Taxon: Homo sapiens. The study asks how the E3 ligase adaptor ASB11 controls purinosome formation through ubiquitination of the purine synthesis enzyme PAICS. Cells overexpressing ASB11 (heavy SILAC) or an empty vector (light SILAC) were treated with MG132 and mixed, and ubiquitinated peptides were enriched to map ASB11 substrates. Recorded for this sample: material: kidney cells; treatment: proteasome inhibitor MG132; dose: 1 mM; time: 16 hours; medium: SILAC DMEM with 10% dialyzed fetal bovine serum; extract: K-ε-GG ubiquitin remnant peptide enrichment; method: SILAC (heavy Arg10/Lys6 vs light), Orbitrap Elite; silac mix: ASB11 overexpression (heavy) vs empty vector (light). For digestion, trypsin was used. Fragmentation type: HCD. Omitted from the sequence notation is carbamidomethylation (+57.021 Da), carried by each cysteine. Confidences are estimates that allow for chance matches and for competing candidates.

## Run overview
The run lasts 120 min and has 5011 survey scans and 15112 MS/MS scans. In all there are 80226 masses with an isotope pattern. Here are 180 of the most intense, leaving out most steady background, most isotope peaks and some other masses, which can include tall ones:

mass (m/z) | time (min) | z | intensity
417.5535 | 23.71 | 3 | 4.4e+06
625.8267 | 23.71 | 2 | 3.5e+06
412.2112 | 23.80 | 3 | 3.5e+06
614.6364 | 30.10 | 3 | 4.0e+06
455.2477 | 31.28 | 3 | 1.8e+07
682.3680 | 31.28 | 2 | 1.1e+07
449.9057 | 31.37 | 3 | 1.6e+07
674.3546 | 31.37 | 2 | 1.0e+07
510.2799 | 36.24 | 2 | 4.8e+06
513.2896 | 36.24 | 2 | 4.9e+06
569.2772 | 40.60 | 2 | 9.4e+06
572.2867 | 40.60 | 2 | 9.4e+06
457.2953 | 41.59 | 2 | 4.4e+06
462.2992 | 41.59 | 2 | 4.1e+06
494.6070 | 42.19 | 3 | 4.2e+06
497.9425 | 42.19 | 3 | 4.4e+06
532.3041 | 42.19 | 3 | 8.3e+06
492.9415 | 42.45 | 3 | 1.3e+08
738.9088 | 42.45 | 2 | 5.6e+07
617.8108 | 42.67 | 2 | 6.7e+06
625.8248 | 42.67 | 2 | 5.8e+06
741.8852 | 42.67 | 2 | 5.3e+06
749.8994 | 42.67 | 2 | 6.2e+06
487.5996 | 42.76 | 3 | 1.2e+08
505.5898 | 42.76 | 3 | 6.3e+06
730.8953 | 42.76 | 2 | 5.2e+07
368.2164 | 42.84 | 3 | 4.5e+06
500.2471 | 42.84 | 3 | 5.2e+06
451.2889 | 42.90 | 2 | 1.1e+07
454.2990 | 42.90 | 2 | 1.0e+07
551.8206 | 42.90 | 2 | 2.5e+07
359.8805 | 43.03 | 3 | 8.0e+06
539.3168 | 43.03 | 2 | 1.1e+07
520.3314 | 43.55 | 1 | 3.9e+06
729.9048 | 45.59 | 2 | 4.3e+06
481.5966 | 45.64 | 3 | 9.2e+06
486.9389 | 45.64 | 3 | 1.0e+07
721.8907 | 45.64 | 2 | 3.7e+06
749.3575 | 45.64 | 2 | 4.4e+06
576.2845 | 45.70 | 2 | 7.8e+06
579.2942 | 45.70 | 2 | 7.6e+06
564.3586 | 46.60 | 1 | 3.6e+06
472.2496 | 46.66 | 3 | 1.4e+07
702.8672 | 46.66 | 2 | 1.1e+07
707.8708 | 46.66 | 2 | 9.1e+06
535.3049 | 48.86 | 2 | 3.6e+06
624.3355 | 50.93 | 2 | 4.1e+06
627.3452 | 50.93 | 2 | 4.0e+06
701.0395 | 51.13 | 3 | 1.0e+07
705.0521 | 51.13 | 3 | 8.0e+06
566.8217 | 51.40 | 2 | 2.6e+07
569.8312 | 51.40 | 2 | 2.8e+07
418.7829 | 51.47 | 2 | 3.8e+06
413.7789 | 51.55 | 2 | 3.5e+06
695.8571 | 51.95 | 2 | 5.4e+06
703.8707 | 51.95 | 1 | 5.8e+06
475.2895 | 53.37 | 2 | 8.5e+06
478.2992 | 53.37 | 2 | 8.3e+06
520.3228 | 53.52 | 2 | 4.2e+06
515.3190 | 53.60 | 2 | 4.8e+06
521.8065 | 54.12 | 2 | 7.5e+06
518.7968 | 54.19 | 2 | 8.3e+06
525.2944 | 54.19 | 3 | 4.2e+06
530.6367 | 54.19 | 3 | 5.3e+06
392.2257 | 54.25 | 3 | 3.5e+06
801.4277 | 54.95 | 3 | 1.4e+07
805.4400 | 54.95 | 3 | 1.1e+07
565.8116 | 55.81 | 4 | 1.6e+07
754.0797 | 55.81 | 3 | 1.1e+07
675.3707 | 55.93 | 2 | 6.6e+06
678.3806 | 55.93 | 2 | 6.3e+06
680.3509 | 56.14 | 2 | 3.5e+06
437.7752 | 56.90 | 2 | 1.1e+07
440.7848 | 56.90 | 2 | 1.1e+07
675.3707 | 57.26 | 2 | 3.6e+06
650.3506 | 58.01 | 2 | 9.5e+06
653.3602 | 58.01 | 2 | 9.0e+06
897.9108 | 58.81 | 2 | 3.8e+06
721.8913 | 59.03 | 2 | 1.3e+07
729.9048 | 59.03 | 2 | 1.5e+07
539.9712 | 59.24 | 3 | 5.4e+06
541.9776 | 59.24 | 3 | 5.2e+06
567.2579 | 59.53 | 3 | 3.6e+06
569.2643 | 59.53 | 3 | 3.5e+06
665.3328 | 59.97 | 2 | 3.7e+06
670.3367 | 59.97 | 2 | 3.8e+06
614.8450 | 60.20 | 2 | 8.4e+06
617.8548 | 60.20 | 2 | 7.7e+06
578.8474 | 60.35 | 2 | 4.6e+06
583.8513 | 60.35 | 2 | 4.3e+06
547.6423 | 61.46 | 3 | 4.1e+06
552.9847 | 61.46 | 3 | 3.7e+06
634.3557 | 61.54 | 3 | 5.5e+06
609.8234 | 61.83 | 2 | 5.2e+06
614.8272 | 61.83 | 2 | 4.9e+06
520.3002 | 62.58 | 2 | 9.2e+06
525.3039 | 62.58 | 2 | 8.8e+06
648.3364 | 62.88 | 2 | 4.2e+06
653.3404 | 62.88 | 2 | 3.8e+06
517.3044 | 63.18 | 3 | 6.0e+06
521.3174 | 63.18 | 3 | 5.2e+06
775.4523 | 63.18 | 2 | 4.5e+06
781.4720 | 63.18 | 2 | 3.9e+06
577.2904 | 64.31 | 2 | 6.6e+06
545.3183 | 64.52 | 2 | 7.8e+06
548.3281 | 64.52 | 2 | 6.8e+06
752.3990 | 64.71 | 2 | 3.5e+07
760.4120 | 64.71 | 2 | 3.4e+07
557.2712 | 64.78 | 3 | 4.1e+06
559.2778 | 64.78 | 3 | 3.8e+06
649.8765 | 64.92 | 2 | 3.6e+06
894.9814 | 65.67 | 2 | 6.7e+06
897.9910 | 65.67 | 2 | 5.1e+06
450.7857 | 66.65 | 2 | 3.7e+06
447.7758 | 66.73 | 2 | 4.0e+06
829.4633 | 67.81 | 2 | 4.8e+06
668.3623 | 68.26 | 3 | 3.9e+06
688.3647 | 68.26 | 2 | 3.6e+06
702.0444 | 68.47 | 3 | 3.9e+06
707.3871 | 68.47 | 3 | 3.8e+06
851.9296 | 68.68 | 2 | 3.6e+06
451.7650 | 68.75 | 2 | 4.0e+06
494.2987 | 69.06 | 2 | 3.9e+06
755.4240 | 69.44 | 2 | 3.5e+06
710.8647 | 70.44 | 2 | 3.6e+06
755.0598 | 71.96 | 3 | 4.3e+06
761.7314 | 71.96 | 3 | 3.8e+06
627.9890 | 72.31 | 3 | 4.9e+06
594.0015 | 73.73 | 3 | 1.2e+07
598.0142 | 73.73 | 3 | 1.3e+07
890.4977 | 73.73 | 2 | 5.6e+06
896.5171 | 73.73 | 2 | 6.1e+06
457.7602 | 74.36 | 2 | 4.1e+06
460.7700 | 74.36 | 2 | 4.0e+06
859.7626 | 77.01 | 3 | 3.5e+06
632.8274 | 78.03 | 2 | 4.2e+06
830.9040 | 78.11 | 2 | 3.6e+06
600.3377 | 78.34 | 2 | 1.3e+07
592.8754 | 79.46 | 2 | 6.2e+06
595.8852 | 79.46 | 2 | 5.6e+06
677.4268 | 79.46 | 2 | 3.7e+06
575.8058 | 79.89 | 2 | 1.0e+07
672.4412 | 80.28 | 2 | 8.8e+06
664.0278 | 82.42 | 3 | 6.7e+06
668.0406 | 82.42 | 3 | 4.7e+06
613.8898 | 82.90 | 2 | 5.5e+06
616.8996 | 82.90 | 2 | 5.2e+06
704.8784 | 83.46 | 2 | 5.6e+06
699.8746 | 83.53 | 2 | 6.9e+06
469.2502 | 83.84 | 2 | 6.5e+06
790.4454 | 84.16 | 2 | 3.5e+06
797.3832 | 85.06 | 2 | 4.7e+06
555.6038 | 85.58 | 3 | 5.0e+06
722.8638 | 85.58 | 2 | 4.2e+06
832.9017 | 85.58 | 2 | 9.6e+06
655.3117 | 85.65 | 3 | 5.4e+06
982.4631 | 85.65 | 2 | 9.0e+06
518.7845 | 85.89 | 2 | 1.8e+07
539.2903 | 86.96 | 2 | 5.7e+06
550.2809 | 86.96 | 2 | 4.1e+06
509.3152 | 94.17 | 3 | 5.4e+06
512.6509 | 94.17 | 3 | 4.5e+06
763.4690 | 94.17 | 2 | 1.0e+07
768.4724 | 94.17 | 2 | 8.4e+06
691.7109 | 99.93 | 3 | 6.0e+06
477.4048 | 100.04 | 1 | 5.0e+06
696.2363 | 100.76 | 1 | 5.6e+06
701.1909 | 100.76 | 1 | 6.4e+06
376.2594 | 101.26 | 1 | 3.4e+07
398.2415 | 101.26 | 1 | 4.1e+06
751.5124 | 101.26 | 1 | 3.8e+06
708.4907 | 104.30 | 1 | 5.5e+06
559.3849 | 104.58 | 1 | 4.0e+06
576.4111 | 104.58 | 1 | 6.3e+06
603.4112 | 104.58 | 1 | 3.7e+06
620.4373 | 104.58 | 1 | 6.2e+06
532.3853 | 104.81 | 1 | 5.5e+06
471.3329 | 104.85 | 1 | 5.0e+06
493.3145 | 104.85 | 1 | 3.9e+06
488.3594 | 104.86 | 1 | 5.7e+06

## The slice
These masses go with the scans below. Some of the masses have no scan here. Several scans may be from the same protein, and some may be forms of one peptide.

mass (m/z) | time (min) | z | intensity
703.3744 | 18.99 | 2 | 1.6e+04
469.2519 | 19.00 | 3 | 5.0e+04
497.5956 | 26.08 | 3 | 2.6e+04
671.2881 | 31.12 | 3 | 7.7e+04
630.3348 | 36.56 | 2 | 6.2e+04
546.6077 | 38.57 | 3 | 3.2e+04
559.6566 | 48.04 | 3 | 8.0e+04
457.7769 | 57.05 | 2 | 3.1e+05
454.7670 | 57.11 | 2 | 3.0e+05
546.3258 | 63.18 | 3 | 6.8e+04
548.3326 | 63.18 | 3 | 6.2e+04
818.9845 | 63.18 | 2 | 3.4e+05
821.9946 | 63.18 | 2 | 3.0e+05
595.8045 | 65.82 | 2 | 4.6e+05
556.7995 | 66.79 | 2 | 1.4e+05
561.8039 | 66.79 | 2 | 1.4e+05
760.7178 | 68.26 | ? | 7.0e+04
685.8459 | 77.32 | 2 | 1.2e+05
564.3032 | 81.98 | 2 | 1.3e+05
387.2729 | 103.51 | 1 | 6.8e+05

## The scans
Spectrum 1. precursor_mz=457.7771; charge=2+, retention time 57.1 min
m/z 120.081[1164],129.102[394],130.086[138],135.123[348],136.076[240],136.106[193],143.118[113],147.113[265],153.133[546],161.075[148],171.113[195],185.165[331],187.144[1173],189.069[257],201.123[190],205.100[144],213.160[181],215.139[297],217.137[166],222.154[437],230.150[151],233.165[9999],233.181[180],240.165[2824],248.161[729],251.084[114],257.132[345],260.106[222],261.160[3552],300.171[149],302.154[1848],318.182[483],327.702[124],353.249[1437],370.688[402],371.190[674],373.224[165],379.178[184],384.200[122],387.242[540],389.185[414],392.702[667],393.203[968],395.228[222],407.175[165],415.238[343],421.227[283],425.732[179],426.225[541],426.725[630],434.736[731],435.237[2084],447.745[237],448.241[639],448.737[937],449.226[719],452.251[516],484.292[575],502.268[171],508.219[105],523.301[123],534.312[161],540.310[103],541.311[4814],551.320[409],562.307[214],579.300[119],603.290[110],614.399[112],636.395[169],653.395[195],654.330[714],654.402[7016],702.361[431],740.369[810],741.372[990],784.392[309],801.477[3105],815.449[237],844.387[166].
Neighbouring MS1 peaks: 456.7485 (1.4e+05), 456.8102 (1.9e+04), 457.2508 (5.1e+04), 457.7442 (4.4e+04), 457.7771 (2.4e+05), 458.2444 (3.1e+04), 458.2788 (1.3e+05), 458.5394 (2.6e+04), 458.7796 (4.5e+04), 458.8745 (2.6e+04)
Ranked matches:
1) LFIGMISK(+6.02): 99%
Source protein: CUGBP Elav-like family member 1 (CELF1, Q92879)
Fragment ions: 120.081 = F immonium | 135.123 = y1-H2O | 136.106 = y1-NH3 | 143.118 = internal IG-CO | 153.133 = y1 | 161.075 = internal GM-CO | 171.113 = internal IG | 189.069 = internal GM | 201.123 = internal IS | 222.154 = y2-H2O | 233.165 = a2 | 240.165 = y2 | 261.160 = b2 | 302.154 = internal IGM | 318.182 = internal FIG | 327.702 = y6^2+ | 353.249 = y3 | 389.185 = internal GMIS | 415.238 = internal IGMI | 449.226 = internal FIGM | 484.292 = y4 | 523.301 = y5-H2O | 534.312 = a5 | 541.311 = y5 | 562.307 = b5 | 654.402 = y6

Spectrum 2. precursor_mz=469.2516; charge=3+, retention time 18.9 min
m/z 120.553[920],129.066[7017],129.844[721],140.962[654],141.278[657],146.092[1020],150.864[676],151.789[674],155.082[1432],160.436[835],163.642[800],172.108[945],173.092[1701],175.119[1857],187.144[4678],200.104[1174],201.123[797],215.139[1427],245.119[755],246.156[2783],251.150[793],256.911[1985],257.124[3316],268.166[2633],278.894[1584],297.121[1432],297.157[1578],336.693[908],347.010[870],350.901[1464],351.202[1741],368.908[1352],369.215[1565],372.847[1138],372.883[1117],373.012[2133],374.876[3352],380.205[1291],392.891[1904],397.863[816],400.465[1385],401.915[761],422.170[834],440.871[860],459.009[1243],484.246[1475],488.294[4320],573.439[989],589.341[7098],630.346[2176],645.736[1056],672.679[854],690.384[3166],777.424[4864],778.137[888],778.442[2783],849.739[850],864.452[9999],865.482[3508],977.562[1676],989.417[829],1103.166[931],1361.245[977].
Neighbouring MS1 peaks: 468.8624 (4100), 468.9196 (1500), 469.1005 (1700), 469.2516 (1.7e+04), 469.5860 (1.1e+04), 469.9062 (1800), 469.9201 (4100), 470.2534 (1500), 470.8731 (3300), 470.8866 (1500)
Ranked matches:
1) GAQATLSSTTK(+114.04)AR: 99%
Source protein: Protein flightless-1 homolog (FLII, Q13045)
Fragment ions: 129.066 = b2 | 155.082 = internal AT-H2O | 172.108 = internal AQ-CO | 173.092 = internal AT | 175.119 = y1 | 187.144 = internal TL-CO | 200.104 = internal AQ | 201.123 = internal LS | 215.139 = internal TL | 246.156 = y2 | 257.124 = b3 | 336.693 = y5-H2O^2+ | 380.205 = y6-H2O^2+ | 488.294 = y3 | 589.341 = y4 | 690.384 = y5 | 777.424 = y6 | 864.452 = y7

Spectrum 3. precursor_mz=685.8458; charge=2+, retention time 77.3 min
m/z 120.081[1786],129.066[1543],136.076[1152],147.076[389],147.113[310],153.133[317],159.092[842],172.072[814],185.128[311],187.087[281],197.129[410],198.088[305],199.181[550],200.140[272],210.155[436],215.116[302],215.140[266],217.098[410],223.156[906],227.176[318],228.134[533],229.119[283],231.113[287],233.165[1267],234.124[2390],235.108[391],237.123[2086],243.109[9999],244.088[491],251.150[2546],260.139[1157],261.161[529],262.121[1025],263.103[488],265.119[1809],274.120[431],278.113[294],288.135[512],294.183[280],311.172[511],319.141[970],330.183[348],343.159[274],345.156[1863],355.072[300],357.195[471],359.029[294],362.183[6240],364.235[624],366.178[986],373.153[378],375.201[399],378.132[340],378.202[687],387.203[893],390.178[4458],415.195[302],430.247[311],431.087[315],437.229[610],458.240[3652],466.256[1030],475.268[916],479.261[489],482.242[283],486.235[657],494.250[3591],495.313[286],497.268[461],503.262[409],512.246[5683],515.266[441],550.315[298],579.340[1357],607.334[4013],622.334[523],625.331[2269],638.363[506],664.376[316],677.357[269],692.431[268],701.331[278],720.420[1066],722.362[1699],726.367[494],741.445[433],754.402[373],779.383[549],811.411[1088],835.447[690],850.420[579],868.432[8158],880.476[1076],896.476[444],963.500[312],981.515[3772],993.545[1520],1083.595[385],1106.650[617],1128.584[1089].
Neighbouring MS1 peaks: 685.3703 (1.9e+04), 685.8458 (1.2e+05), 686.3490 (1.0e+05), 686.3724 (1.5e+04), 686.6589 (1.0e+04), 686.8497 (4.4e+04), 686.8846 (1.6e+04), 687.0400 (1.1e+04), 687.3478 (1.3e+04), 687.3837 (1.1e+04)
Ranked matches:
1) AGNFIGWLHIDGA: 99%
Source protein: Staphylococcal nuclease domain-containing protein 1 (SND1, Q7KZF4)
Fragment ions: 120.081 = F immonium | 129.066 = b2 | 147.076 = y2 | 159.092 = W immonium | 172.072 = internal GN | 215.116 = a3 | 223.156 = internal LH-CO | 229.119 = internal ID | 233.165 = internal FI-CO | 234.124 = internal NF-CO | 243.109 = b3 | 244.088 = y3-H2O | 251.150 = internal LH | 261.161 = internal FI | 262.121 = internal NF | 319.141 = internal GNF | 357.195 = internal IGW | 362.183 = a4 | 364.235 = internal LHI | 366.178 = internal HID | 373.153 = b4-NH3 | 375.201 = internal NFI | 390.178 = b4 | 437.229 = internal WLH | 475.268 = a5 | 479.261 = internal LHID | 486.235 = b5-NH3 | 494.250 = internal GWLH | 503.262 = b5 | 512.246 = y5 | 550.315 = internal WLHI | 625.331 = y6 | 811.411 = y7 | 850.420 = y8-H2O | 868.432 = y8 | 963.500 = y9-H2O | 981.515 = y9 | 1128.584 = y10

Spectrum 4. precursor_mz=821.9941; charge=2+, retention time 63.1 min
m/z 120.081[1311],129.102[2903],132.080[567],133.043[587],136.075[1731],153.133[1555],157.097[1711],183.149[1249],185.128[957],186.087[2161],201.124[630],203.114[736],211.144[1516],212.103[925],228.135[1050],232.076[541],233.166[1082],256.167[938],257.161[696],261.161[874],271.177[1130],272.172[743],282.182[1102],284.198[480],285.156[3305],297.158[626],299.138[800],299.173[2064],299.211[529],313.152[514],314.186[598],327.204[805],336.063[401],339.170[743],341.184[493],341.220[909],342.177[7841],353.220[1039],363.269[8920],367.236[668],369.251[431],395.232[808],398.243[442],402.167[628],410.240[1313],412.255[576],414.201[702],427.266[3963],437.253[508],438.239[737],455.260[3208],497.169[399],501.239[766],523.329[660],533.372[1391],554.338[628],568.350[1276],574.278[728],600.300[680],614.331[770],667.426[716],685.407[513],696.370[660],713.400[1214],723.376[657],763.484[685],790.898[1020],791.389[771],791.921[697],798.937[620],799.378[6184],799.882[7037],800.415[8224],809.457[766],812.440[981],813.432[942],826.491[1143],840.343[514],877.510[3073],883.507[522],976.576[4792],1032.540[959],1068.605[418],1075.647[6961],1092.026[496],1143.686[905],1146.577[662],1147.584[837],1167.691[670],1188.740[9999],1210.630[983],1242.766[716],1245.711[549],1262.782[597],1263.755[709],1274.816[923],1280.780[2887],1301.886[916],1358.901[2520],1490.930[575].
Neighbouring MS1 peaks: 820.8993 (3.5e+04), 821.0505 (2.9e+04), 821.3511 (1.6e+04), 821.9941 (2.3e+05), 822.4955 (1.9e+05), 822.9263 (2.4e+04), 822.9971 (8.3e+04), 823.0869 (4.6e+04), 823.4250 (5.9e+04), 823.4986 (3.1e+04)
Ranked matches:
1) GVQGIIVVNTEGIPIK(+6.02): 99%
Source protein: Dynein light chain roadblock-type 1 (DYNLRB1, Q9NP97)
Fragment ions: 129.102 = a2 | 153.133 = y1 | 157.097 = b2 | 257.161 = a3 | 284.198 = internal GII | 285.156 = b3 | 299.173 = internal QGI | 314.186 = a4 | 342.177 = b4 | 363.269 = y3 | 398.243 = internal VQGI | 402.167 = internal NTEG | 412.255 = internal QGII | 427.266 = a5 | 437.253 = b5-H2O | 438.239 = b5-NH3 | 455.260 = b5 | 533.372 = y5 | 568.350 = b6 | 877.510 = y8 | 976.576 = y9 | 1075.647 = y10 | 1188.740 = y11

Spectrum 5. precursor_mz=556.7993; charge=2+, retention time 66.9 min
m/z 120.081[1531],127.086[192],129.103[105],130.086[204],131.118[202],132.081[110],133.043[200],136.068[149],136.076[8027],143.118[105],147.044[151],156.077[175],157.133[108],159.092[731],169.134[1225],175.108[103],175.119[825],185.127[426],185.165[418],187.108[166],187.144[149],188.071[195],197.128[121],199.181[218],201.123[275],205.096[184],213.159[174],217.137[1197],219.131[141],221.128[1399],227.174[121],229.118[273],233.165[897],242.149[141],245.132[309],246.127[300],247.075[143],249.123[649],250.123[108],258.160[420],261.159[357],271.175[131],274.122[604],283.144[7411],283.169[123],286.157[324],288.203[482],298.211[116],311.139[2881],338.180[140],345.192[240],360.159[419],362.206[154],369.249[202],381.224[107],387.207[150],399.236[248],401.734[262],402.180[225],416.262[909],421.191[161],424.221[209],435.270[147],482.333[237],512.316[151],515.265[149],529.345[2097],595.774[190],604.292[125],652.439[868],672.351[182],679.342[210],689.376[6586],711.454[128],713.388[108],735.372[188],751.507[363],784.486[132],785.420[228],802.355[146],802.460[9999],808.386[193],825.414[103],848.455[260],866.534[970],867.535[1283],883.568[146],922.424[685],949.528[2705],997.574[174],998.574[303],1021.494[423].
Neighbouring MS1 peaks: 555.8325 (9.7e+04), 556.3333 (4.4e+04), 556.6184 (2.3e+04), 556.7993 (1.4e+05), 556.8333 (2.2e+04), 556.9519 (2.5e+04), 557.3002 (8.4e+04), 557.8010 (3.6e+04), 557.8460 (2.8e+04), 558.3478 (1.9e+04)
Ranked matches:
1) YFLCLQLR: 99%
Source protein: Band 4.1-like protein 2 (EPB41L2, O43491)
Fragment ions: 120.081 = F immonium | 133.043 = C(cam) immonium | 136.076 = Y immonium | 175.119 = y1 | 233.165 = internal FL-CO | 242.149 = internal LQ | 246.127 = internal LC-CO | 261.159 = internal FL | 271.175 = y2-NH3 | 274.122 = internal LC | 283.144 = a2 | 288.203 = y2 | 311.139 = b2 | 345.192 = y5^2+ | 387.207 = internal LCL | 399.236 = y3-NH3 | 401.734 = y6^2+ | 402.180 = internal CLQ | 416.262 = y3 | 421.191 = internal FLC | 424.221 = b3 | 512.316 = y4-NH3 | 515.265 = internal LCLQ | 529.345 = y4 | 672.351 = y5-NH3 | 689.376 = y5 | 802.460 = y6 | 949.528 = y7

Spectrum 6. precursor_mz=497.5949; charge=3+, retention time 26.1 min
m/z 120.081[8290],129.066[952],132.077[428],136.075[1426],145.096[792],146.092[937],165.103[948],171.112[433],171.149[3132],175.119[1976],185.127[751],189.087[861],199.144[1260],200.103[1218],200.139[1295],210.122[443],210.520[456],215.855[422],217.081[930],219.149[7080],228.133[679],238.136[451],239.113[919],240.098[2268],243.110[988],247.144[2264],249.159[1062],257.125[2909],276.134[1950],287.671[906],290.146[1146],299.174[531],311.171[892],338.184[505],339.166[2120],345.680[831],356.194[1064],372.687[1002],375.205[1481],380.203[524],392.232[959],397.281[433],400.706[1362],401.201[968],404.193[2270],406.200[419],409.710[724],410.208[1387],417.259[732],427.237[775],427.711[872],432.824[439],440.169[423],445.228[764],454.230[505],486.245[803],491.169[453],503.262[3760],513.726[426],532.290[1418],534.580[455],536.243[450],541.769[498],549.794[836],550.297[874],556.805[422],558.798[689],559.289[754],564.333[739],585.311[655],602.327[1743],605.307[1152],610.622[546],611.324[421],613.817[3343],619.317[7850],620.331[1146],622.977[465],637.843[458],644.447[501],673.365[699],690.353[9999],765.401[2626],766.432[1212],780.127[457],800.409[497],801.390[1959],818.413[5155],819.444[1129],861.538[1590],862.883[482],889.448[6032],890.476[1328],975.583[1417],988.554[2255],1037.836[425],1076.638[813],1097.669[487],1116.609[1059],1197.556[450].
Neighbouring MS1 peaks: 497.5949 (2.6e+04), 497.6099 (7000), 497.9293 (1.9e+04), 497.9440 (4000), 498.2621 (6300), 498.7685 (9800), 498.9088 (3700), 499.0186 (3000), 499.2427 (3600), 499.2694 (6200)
Ranked matches:
1) VFQQVAQASK(+114.04)DR: 99%
Source protein: Plasminogen activator inhibitor 1 (SERPINE1, P05121)
Fragment ions: 120.081 = F immonium | 171.112 = internal VA | 175.119 = y1 | 200.103 = internal AQ | 200.139 = internal QV-CO | 219.149 = a2 | 228.133 = internal QV | 247.144 = b2 | 257.125 = internal QQ | 276.134 = internal FQ | 290.146 = y2 | 299.174 = internal QVA | 345.680 = y5^2+ | 356.194 = internal QQV | 375.205 = b3 | 400.706 = y6-H2O^2+ | 401.201 = y6-NH3^2+ | 404.193 = internal FQQ | 409.710 = y6^2+ | 427.237 = internal QQVA | 445.228 = y7^2+ | 503.262 = b4 | 532.290 = y3 | 549.794 = y9-H2O^2+ | 550.297 = y9-H2O^2+ M+1 | 558.798 = y9^2+ | 585.311 = b5-NH3 | 602.327 = b5 | 613.817 = y10-H2O^2+ | 619.317 = y4 | 620.331 = y4 M+1 | 673.365 = b6 | 690.353 = y5 | 800.409 = y6-H2O | 801.390 = y6-NH3 | 818.413 = y6 | 889.448 = y7

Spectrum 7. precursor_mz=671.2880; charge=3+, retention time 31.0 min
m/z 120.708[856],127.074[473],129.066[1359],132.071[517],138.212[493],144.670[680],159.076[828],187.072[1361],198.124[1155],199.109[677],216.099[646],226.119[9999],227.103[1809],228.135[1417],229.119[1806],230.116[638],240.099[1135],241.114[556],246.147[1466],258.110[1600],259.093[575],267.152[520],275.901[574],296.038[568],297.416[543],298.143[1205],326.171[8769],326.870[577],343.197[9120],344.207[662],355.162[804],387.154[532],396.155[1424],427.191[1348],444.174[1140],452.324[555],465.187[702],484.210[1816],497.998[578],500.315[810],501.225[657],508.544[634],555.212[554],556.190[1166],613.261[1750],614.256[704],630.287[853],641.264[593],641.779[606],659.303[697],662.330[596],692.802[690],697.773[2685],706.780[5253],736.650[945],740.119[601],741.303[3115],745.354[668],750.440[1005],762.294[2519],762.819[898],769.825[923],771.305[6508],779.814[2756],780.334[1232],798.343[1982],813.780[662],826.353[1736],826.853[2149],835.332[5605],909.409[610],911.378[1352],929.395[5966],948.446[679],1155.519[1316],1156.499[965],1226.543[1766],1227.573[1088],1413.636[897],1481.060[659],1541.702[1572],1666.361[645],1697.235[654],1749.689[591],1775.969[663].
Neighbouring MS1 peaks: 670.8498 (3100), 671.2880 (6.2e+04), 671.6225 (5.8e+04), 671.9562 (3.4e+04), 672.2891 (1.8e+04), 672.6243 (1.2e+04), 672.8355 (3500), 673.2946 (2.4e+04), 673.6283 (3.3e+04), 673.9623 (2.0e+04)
Ranked matches:
1) EEHCK(+114.04)MPEAGEEQPQV: 99%
Source protein: X antigen family member 1 (XAGE1A, Q9HD64)
Fragment ions: 129.066 = internal AG | 159.076 = internal GE-CO | 187.072 = internal GE | 198.124 = internal QP-CO | 199.109 = internal PE-CO | 226.119 = internal QP | 227.103 = internal PE | 228.135 = y2-H2O | 229.119 = y2-NH3 | 230.116 = internal EQ-CO | 240.099 = internal EQ-H2O | 246.147 = y2 | 258.110 = internal EQ | 259.093 = b2 | 298.143 = internal PEA | 326.171 = y3-NH3 | 343.197 = y3 | 344.207 = y3 M+1 | 355.162 = internal EQP | 387.154 = internal EEQ | 396.155 = b3 | 444.174 = internal GEEQ | 465.187 = b6^2+ | 484.210 = internal EEQP | 556.190 = b4 | 697.773 = b11-H2O^2+ | 706.780 = b11^2+ | 762.294 = b12-H2O^2+ | 762.819 = b12-NH3^2+ | 771.305 = b12^2+ | 780.334 = b5-H2O | 798.343 = b5 | 826.353 = b13-H2O^2+ | 826.853 = b13-NH3^2+ | 835.332 = b13^2+ | 911.378 = b6-H2O | 929.395 = b6 | 1226.543 = b9 | 1749.689 = b14-NH3

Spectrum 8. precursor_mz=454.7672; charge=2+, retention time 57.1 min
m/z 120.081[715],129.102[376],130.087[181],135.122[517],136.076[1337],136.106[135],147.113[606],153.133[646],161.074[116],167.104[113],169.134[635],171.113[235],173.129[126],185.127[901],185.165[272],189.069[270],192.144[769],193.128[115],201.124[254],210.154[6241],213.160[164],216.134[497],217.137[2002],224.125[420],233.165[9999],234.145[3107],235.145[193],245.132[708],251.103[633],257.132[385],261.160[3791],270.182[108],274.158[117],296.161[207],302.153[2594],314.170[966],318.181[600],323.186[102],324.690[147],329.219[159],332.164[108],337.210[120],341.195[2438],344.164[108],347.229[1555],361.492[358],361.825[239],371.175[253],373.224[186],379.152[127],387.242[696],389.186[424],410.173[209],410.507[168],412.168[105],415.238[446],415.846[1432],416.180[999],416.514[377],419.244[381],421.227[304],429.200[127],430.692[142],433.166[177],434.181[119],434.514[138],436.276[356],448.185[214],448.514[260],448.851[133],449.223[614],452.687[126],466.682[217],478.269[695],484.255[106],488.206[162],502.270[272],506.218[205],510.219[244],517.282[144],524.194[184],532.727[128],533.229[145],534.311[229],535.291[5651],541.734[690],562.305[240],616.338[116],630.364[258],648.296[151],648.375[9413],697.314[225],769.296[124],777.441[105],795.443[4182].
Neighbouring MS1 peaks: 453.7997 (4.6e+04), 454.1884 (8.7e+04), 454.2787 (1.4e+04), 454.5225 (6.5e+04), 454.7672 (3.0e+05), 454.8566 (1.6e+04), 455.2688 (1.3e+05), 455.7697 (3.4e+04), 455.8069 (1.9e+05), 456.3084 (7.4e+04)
Relative to scan 1, this peptide measures about 6.02 Da lighter. Recurring here: that scan's b2 and b5. Moved by the same mass: scan 1's y1 to 147.113, y2 to 234.145, y3 to 347.229, y4 to 478.269, y5 to 535.291.
Ranked matches:
1) LFIGMISK: 99%
Source protein: CUGBP Elav-like family member 1 (CELF1, Q92879)
Fragment ions: 120.081 = F immonium | 129.102 = y1-H2O | 130.087 = y1-NH3 | 147.113 = y1 | 161.074 = internal GM-CO | 171.113 = internal IG | 173.129 = internal IS-CO | 189.069 = internal GM | 201.124 = internal IS | 216.134 = y2-H2O | 217.137 = internal MI-CO | 233.165 = a2 | 234.145 = y2 | 235.145 = y2 M+1 | 245.132 = internal MI | 261.160 = b2 | 302.153 = internal IGM | 318.181 = internal FIG | 324.690 = y6^2+ | 329.219 = y3-H2O | 332.164 = internal MIS | 347.229 = y3 | 389.186 = internal GMIS | 415.238 = internal IGMI | 449.223 = internal FIGM | 478.269 = y4 | 517.282 = y5-H2O | 534.311 = a5 | 535.291 = y5 | 562.305 = b5 | 630.364 = y6-H2O | 648.375 = y6 | 795.443 = y7

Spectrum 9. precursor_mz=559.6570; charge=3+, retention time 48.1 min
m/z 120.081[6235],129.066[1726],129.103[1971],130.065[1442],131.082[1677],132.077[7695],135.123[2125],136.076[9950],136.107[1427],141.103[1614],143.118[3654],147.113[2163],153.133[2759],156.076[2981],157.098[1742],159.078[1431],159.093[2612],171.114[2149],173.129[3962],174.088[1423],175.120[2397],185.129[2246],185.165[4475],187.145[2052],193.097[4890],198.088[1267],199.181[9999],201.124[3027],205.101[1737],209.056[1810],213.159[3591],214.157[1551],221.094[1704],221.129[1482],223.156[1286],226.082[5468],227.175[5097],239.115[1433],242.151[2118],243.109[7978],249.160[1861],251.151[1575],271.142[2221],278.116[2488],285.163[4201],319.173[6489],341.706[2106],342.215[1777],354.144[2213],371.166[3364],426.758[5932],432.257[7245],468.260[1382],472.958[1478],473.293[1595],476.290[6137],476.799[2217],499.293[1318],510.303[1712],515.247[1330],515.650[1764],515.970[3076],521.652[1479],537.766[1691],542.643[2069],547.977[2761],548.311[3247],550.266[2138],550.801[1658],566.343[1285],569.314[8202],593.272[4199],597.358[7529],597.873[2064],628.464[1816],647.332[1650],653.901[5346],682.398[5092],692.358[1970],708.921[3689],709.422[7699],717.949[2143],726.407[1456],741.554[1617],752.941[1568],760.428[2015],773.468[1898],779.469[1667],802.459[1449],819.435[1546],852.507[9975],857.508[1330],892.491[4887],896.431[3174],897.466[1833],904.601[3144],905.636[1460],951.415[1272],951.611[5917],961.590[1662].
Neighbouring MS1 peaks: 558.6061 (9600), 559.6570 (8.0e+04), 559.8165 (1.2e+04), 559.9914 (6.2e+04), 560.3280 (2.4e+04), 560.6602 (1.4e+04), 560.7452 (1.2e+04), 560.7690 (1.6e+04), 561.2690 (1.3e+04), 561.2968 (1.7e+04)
Ranked matches:
1) NQQLK(+114.04)VGILHLGSR: 99%
Source protein: X antigen family member 1 (XAGE1A, Q9HD64)
Fragment ions: 175.120 = y1 | 226.082 = b2-NH3 | 243.109 = b2 | 285.163 = y5^2+ | 319.173 = y3 | 341.706 = y6^2+ | 354.144 = b3-NH3 | 371.166 = b3 | 426.758 = y8^2+ | 432.257 = y4 | 476.290 = y9^2+ | 476.799 = y9^2+ M+1 | 569.314 = y5 | 597.358 = y10^2+ | 653.901 = y11^2+ | 682.398 = y6 | 708.921 = y12-H2O^2+ | 709.422 = y12-NH3^2+ | 852.507 = y8

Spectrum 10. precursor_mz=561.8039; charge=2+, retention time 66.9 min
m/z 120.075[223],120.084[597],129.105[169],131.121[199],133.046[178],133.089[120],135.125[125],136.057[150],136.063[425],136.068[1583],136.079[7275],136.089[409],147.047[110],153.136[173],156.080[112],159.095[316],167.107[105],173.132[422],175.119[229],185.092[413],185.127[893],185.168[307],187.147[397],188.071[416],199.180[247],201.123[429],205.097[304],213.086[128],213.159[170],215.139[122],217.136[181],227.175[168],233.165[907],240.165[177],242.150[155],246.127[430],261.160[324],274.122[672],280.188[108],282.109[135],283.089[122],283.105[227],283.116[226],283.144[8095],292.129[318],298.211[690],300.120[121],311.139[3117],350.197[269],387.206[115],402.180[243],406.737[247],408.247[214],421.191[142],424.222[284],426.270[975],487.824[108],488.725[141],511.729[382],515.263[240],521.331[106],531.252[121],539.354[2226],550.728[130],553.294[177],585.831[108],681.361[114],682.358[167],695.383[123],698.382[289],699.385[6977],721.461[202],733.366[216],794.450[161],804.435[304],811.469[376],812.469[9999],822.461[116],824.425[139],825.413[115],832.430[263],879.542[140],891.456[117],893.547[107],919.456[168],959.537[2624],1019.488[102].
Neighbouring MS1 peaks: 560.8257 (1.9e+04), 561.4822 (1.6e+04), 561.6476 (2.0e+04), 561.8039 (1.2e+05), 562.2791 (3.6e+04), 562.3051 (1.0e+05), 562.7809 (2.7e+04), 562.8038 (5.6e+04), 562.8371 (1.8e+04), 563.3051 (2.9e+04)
Compared with scan 5, the neutral mass is about 10.01 Da heavier. The peaks in common include that scan's b2 and b3. Moved by the same mass: scan 5's y1 to 185.127, y2 to 298.211, y3 to 426.270, y4 to 539.354, y5 to 699.385.
Ranked matches:
1) YFLCLQLR(+10.01): 99%
Source protein: Band 4.1-like protein 2 (EPB41L2, O43491)
Fragment ions: 133.046 = C(cam) immonium | 185.127 = y1 | 233.165 = internal FL-CO | 242.150 = internal LQ | 246.127 = internal LC-CO | 261.160 = internal FL | 274.122 = internal LC | 283.144 = a2 | 298.211 = y2 | 311.139 = b2 | 350.197 = y5^2+ | 387.206 = internal LCL | 402.180 = internal CLQ | 406.737 = y6^2+ | 421.191 = internal FLC | 424.222 = b3 | 426.270 = y3 | 515.263 = internal LCLQ | 539.354 = y4 | 553.294 = prec-NH3^2+ | 682.358 = y5-NH3 | 699.385 = y5 | 812.469 = y6 | 959.537 = y7

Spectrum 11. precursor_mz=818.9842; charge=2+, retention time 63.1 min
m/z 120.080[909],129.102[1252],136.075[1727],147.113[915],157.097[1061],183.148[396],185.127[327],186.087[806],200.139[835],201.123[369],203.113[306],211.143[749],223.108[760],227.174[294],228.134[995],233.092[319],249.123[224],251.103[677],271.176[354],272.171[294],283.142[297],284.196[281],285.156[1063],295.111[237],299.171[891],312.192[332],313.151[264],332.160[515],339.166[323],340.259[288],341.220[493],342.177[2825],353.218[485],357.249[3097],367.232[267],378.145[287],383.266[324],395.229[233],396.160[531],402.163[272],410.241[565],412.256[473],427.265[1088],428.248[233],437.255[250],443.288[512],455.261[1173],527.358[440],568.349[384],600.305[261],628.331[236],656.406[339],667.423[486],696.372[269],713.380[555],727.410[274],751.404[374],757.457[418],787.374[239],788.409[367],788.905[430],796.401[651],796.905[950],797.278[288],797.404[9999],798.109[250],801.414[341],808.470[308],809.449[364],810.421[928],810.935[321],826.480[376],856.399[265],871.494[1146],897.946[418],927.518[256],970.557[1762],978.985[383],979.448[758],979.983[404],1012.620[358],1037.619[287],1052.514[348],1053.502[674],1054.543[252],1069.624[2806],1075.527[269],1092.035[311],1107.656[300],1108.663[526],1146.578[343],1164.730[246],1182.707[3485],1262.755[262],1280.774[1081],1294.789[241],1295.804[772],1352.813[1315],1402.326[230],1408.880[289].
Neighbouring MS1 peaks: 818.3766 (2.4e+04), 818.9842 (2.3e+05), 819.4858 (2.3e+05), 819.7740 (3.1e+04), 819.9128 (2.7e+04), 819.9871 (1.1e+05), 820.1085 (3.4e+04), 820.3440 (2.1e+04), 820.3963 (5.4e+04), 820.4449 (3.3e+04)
Compared with scan 4, the neutral mass is about 6.02 Da lighter. Recurring here: scan 4's b2, b3, b4, b5 and b6. Moved by the same mass: scan 4's y1 to 147.113, y3 to 357.249, y5 to 527.358, y8 to 871.494, y9 to 970.557.
Ranked matches:
1) GVQGIIVVNTEGIPIK: 99%
Source protein: Dynein light chain roadblock-type 1 (DYNLRB1, Q9NP97)
Fragment ions: 129.102 = a2 | 147.113 = y1 | 157.097 = b2 | 284.196 = internal GII | 285.156 = b3 | 299.171 = internal QGI | 342.177 = b4 | 357.249 = y3 | 383.266 = internal GIIV | 402.163 = internal NTEG | 412.256 = internal QGII | 427.265 = a5 | 437.255 = b5-H2O | 455.261 = b5 | 527.358 = y5 | 568.349 = b6 | 656.406 = y6 | 667.423 = b7 | 871.494 = y8 | 970.557 = y9 | 1069.624 = y10 | 1182.707 = y11 | 1295.804 = y12 | 1352.813 = y13

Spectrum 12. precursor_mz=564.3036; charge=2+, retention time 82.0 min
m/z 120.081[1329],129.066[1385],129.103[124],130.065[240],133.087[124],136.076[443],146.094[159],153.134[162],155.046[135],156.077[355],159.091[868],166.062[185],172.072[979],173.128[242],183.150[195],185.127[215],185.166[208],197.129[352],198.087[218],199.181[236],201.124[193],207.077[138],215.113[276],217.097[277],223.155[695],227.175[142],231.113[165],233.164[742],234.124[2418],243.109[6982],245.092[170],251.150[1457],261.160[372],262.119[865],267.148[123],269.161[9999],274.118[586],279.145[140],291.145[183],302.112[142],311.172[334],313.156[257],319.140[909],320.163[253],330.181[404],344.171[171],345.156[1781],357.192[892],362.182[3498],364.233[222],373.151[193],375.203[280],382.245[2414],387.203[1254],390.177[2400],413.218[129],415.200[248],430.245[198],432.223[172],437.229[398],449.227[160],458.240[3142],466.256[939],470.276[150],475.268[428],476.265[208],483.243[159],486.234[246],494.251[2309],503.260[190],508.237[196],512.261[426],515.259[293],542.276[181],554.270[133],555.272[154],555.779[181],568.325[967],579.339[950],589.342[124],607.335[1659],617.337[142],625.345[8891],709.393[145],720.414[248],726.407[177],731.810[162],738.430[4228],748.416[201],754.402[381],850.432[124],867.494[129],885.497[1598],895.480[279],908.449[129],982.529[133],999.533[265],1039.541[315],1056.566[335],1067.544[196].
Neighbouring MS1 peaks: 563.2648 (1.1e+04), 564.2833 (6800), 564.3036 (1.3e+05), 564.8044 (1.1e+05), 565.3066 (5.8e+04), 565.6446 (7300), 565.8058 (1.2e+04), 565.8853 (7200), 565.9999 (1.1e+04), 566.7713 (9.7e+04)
Relative to scan 3, the neutral mass is about 243.08 Da lighter. The peaks in common include scan 3's b2, b3, b4 and b5. Moved by the same mass: that scan's y5 to 269.161 (y2 here), y6 to 382.245 (y3 here), y7 to 568.325 (y4 here), y8 to 625.345 (y5 here), y9 to 738.430 (y6 here).
Ranked matches:
1) AGNFIGWLHI: 99%
Source protein: Staphylococcal nuclease domain-containing protein 1 (SND1, Q7KZF4)
Fragment ions: 120.081 = F immonium | 129.066 = b2 | 159.091 = W immonium | 172.072 = internal GN | 215.113 = a3 | 233.164 = internal FI-CO | 234.124 = internal NF-CO | 243.109 = b3 | 251.150 = y2-H2O | 261.160 = internal FI | 262.119 = internal NF | 269.161 = y2 | 319.140 = internal GNF | 357.192 = internal IGW | 362.182 = a4 | 364.233 = y3-H2O | 373.151 = b4-NH3 | 375.203 = internal NFI | 382.245 = y3 | 390.177 = b4 | 432.223 = internal GNFI | 437.229 = internal WLH | 470.276 = internal IGWL | 475.268 = a5 | 476.265 = a5 M+1 | 486.234 = b5-NH3 | 494.251 = internal GWLH | 503.260 = b5 | 542.276 = b6-H2O | 568.325 = y4 | 625.345 = y5 | 738.430 = y6 | 885.497 = y7 | 999.533 = y8 | 1039.541 = y9-NH3 | 1056.566 = y9

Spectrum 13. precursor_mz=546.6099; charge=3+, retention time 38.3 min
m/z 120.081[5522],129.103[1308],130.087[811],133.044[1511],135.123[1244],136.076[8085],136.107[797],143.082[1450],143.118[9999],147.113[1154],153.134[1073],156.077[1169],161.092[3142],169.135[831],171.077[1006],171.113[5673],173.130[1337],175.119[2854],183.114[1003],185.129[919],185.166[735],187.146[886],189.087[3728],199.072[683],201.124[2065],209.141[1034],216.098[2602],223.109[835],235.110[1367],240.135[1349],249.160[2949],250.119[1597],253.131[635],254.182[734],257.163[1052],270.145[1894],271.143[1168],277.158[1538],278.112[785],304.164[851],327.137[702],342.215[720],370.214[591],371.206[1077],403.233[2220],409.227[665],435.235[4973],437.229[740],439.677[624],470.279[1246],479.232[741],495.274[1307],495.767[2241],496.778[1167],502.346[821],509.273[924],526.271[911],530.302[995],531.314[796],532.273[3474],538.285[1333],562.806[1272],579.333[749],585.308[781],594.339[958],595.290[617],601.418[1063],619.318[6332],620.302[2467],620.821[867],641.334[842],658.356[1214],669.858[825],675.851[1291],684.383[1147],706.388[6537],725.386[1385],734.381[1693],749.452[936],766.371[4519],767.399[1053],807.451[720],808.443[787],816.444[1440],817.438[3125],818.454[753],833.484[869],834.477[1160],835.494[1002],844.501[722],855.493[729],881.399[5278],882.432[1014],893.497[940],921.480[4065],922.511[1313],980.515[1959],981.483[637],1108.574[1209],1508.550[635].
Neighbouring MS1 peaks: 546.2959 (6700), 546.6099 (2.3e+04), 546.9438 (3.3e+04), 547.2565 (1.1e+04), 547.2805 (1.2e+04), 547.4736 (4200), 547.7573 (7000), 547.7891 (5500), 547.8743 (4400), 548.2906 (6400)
Ranked matches:
1) STVK(+114.04)QVDFSEVER: 99%
Source protein: Plasminogen activator inhibitor 1 (SERPINE1, P05121)
Fragment ions: 120.081 = F immonium | 161.092 = a2 | 171.077 = b2-H2O | 175.119 = y1 | 189.087 = b2 | 270.145 = b3-H2O | 304.164 = y2 | 370.214 = b6-H2O^2+ | 403.233 = y3 | 470.279 = internal VK(+114.04)Q | 530.302 = b4 | 532.273 = y4 | 585.308 = internal K(+114.04)QVD | 619.318 = y5 | 641.334 = b5-NH3 | 658.356 = b5 | 675.851 = y10^2+ | 725.386 = y11^2+ | 766.371 = y6 | 767.399 = y12-NH3^2+ | 881.399 = y7 | 1108.574 = y9

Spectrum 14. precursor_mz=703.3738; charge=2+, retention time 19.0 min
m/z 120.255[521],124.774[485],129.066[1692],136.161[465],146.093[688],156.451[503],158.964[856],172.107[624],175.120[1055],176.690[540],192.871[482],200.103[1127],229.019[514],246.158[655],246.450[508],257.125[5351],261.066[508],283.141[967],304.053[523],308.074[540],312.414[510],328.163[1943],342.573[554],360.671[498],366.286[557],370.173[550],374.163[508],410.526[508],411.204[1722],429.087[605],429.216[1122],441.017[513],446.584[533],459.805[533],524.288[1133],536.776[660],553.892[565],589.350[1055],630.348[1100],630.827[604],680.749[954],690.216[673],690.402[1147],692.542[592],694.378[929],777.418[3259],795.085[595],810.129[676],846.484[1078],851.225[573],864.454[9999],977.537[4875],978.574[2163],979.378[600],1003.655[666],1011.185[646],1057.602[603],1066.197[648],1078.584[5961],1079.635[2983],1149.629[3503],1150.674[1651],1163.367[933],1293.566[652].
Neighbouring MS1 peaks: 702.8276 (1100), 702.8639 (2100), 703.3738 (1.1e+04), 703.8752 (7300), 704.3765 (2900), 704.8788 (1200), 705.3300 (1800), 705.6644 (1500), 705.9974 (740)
The same neutral mass as scan 2, at another charge and at about the same time. The peaks in common include that scan's b2, b3, y1, y2, y4, y6 and y7.
Ranked matches:
1) GAQATLSSTTK(+114.04)AR: 99%
Source protein: Protein flightless-1 homolog (FLII, Q13045)
Fragment ions: 129.066 = b2 | 172.107 = internal AQ-CO | 175.120 = y1 | 200.103 = internal AQ | 246.158 = y2 | 257.125 = b3 | 328.163 = b4 | 411.204 = b5-H2O | 429.216 = b5 | 524.288 = b6-H2O | 589.350 = y4 | 630.348 = y11-H2O^2+ | 630.827 = y11-NH3^2+ | 690.402 = y5 | 694.378 = prec-H2O^2+ | 777.418 = y6 | 864.454 = y7 | 977.537 = y8 | 1078.584 = y9 | 1149.629 = y10

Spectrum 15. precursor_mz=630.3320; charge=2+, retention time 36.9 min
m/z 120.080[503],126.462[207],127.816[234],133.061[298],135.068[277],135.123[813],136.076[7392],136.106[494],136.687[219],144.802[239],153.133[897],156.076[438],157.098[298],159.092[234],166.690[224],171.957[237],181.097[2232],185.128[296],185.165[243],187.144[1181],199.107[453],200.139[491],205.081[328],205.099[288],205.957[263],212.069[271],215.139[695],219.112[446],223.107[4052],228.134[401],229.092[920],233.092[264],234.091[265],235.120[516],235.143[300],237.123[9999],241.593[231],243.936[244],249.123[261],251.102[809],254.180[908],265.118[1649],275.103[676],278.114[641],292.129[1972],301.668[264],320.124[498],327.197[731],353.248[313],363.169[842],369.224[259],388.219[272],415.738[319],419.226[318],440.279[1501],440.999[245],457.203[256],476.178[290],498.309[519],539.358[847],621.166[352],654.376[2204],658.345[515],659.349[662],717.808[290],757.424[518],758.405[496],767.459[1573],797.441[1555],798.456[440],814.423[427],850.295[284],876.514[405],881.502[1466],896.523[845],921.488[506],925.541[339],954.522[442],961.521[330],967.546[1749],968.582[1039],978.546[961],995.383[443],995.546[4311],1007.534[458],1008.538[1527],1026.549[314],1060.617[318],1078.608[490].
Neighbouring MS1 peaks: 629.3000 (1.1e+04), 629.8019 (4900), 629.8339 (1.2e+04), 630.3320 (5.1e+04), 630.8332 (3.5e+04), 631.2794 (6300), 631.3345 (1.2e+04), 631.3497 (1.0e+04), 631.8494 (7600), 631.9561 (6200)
Ranked matches:
1) TYNNLDVSVTK(+6.02): 99%
Source protein: 5'-AMP-activated protein kinase subunit gamma-1 (PRKAG1, P54619)
Fragment ions: 135.123 = y1-H2O | 136.076 = Y immonium | 136.106 = y1-NH3 | 153.133 = y1 | 200.139 = internal NL-CO | 228.134 = internal NL | 229.092 = internal NN | 237.123 = a2 | 254.180 = y2 | 265.118 = b2 | 278.114 = internal YN | 353.248 = y3 | 440.279 = y4 | 457.203 = internal NNLD | 476.178 = b4-NH3 | 654.376 = y6 | 767.459 = y7 | 881.502 = y8 | 995.546 = y9

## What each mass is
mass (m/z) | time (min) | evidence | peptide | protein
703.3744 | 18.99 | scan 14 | GAQATLSSTTK(+114.04)AR | FLII
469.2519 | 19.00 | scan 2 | GAQATLSSTTK(+114.04)AR | FLII
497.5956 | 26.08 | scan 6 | VFQQVAQASK(+114.04)DR | SERPINE1
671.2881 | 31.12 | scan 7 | EEHCK(+114.04)MPEAGEEQPQV | XAGE1A
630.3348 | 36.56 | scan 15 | TYNNLDVSVTK(+6.02) | PRKAG1
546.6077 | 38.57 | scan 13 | STVK(+114.04)QVDFSEVER | SERPINE1
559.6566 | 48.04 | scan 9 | NQQLK(+114.04)VGILHLGSR | XAGE1A
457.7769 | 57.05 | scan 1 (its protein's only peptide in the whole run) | LFIGMISK(+6.02) | CELF1 (rests on one peptide)
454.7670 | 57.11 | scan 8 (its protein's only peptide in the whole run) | LFIGMISK | CELF1 (rests on one peptide)
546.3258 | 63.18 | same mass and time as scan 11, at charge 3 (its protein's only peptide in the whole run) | GVQGIIVVNTEGIPIK | DYNLRB1 (rests on one peptide)
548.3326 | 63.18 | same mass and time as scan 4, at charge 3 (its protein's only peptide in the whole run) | GVQGIIVVNTEGIPIK(+6.02) | DYNLRB1 (rests on one peptide)
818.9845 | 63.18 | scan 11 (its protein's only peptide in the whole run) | GVQGIIVVNTEGIPIK | DYNLRB1 (rests on one peptide)
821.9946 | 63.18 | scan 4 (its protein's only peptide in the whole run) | GVQGIIVVNTEGIPIK(+6.02) | DYNLRB1 (rests on one peptide)
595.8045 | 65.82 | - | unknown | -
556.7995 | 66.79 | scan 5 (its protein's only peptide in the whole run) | YFLCLQLR | EPB41L2 (rests on one peptide)
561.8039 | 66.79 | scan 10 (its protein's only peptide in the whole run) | YFLCLQLR(+10.01) | EPB41L2 (rests on one peptide)
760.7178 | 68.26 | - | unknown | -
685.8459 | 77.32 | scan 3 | AGNFIGWLHIDGA | SND1
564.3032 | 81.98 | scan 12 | AGNFIGWLHI | SND1
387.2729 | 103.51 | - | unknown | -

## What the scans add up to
- Scans 3 and 12: 2 peptides of Staphylococcal nuclease domain-containing protein 1 (SND1, Q7KZF4). These scans cover residues 604-616 of its 910 residues.
- Scans 6 and 13: 2 peptides of Plasminogen activator inhibitor 1 (SERPINE1, P05121). These scans cover residues 42-53 and 142-154 of its 402 residues.
- Scans 7 and 9: 2 peptides of X antigen family member 1 (XAGE1A, Q9HD64). These scans cover residues 8-21 and 66-81 of its 81 residues.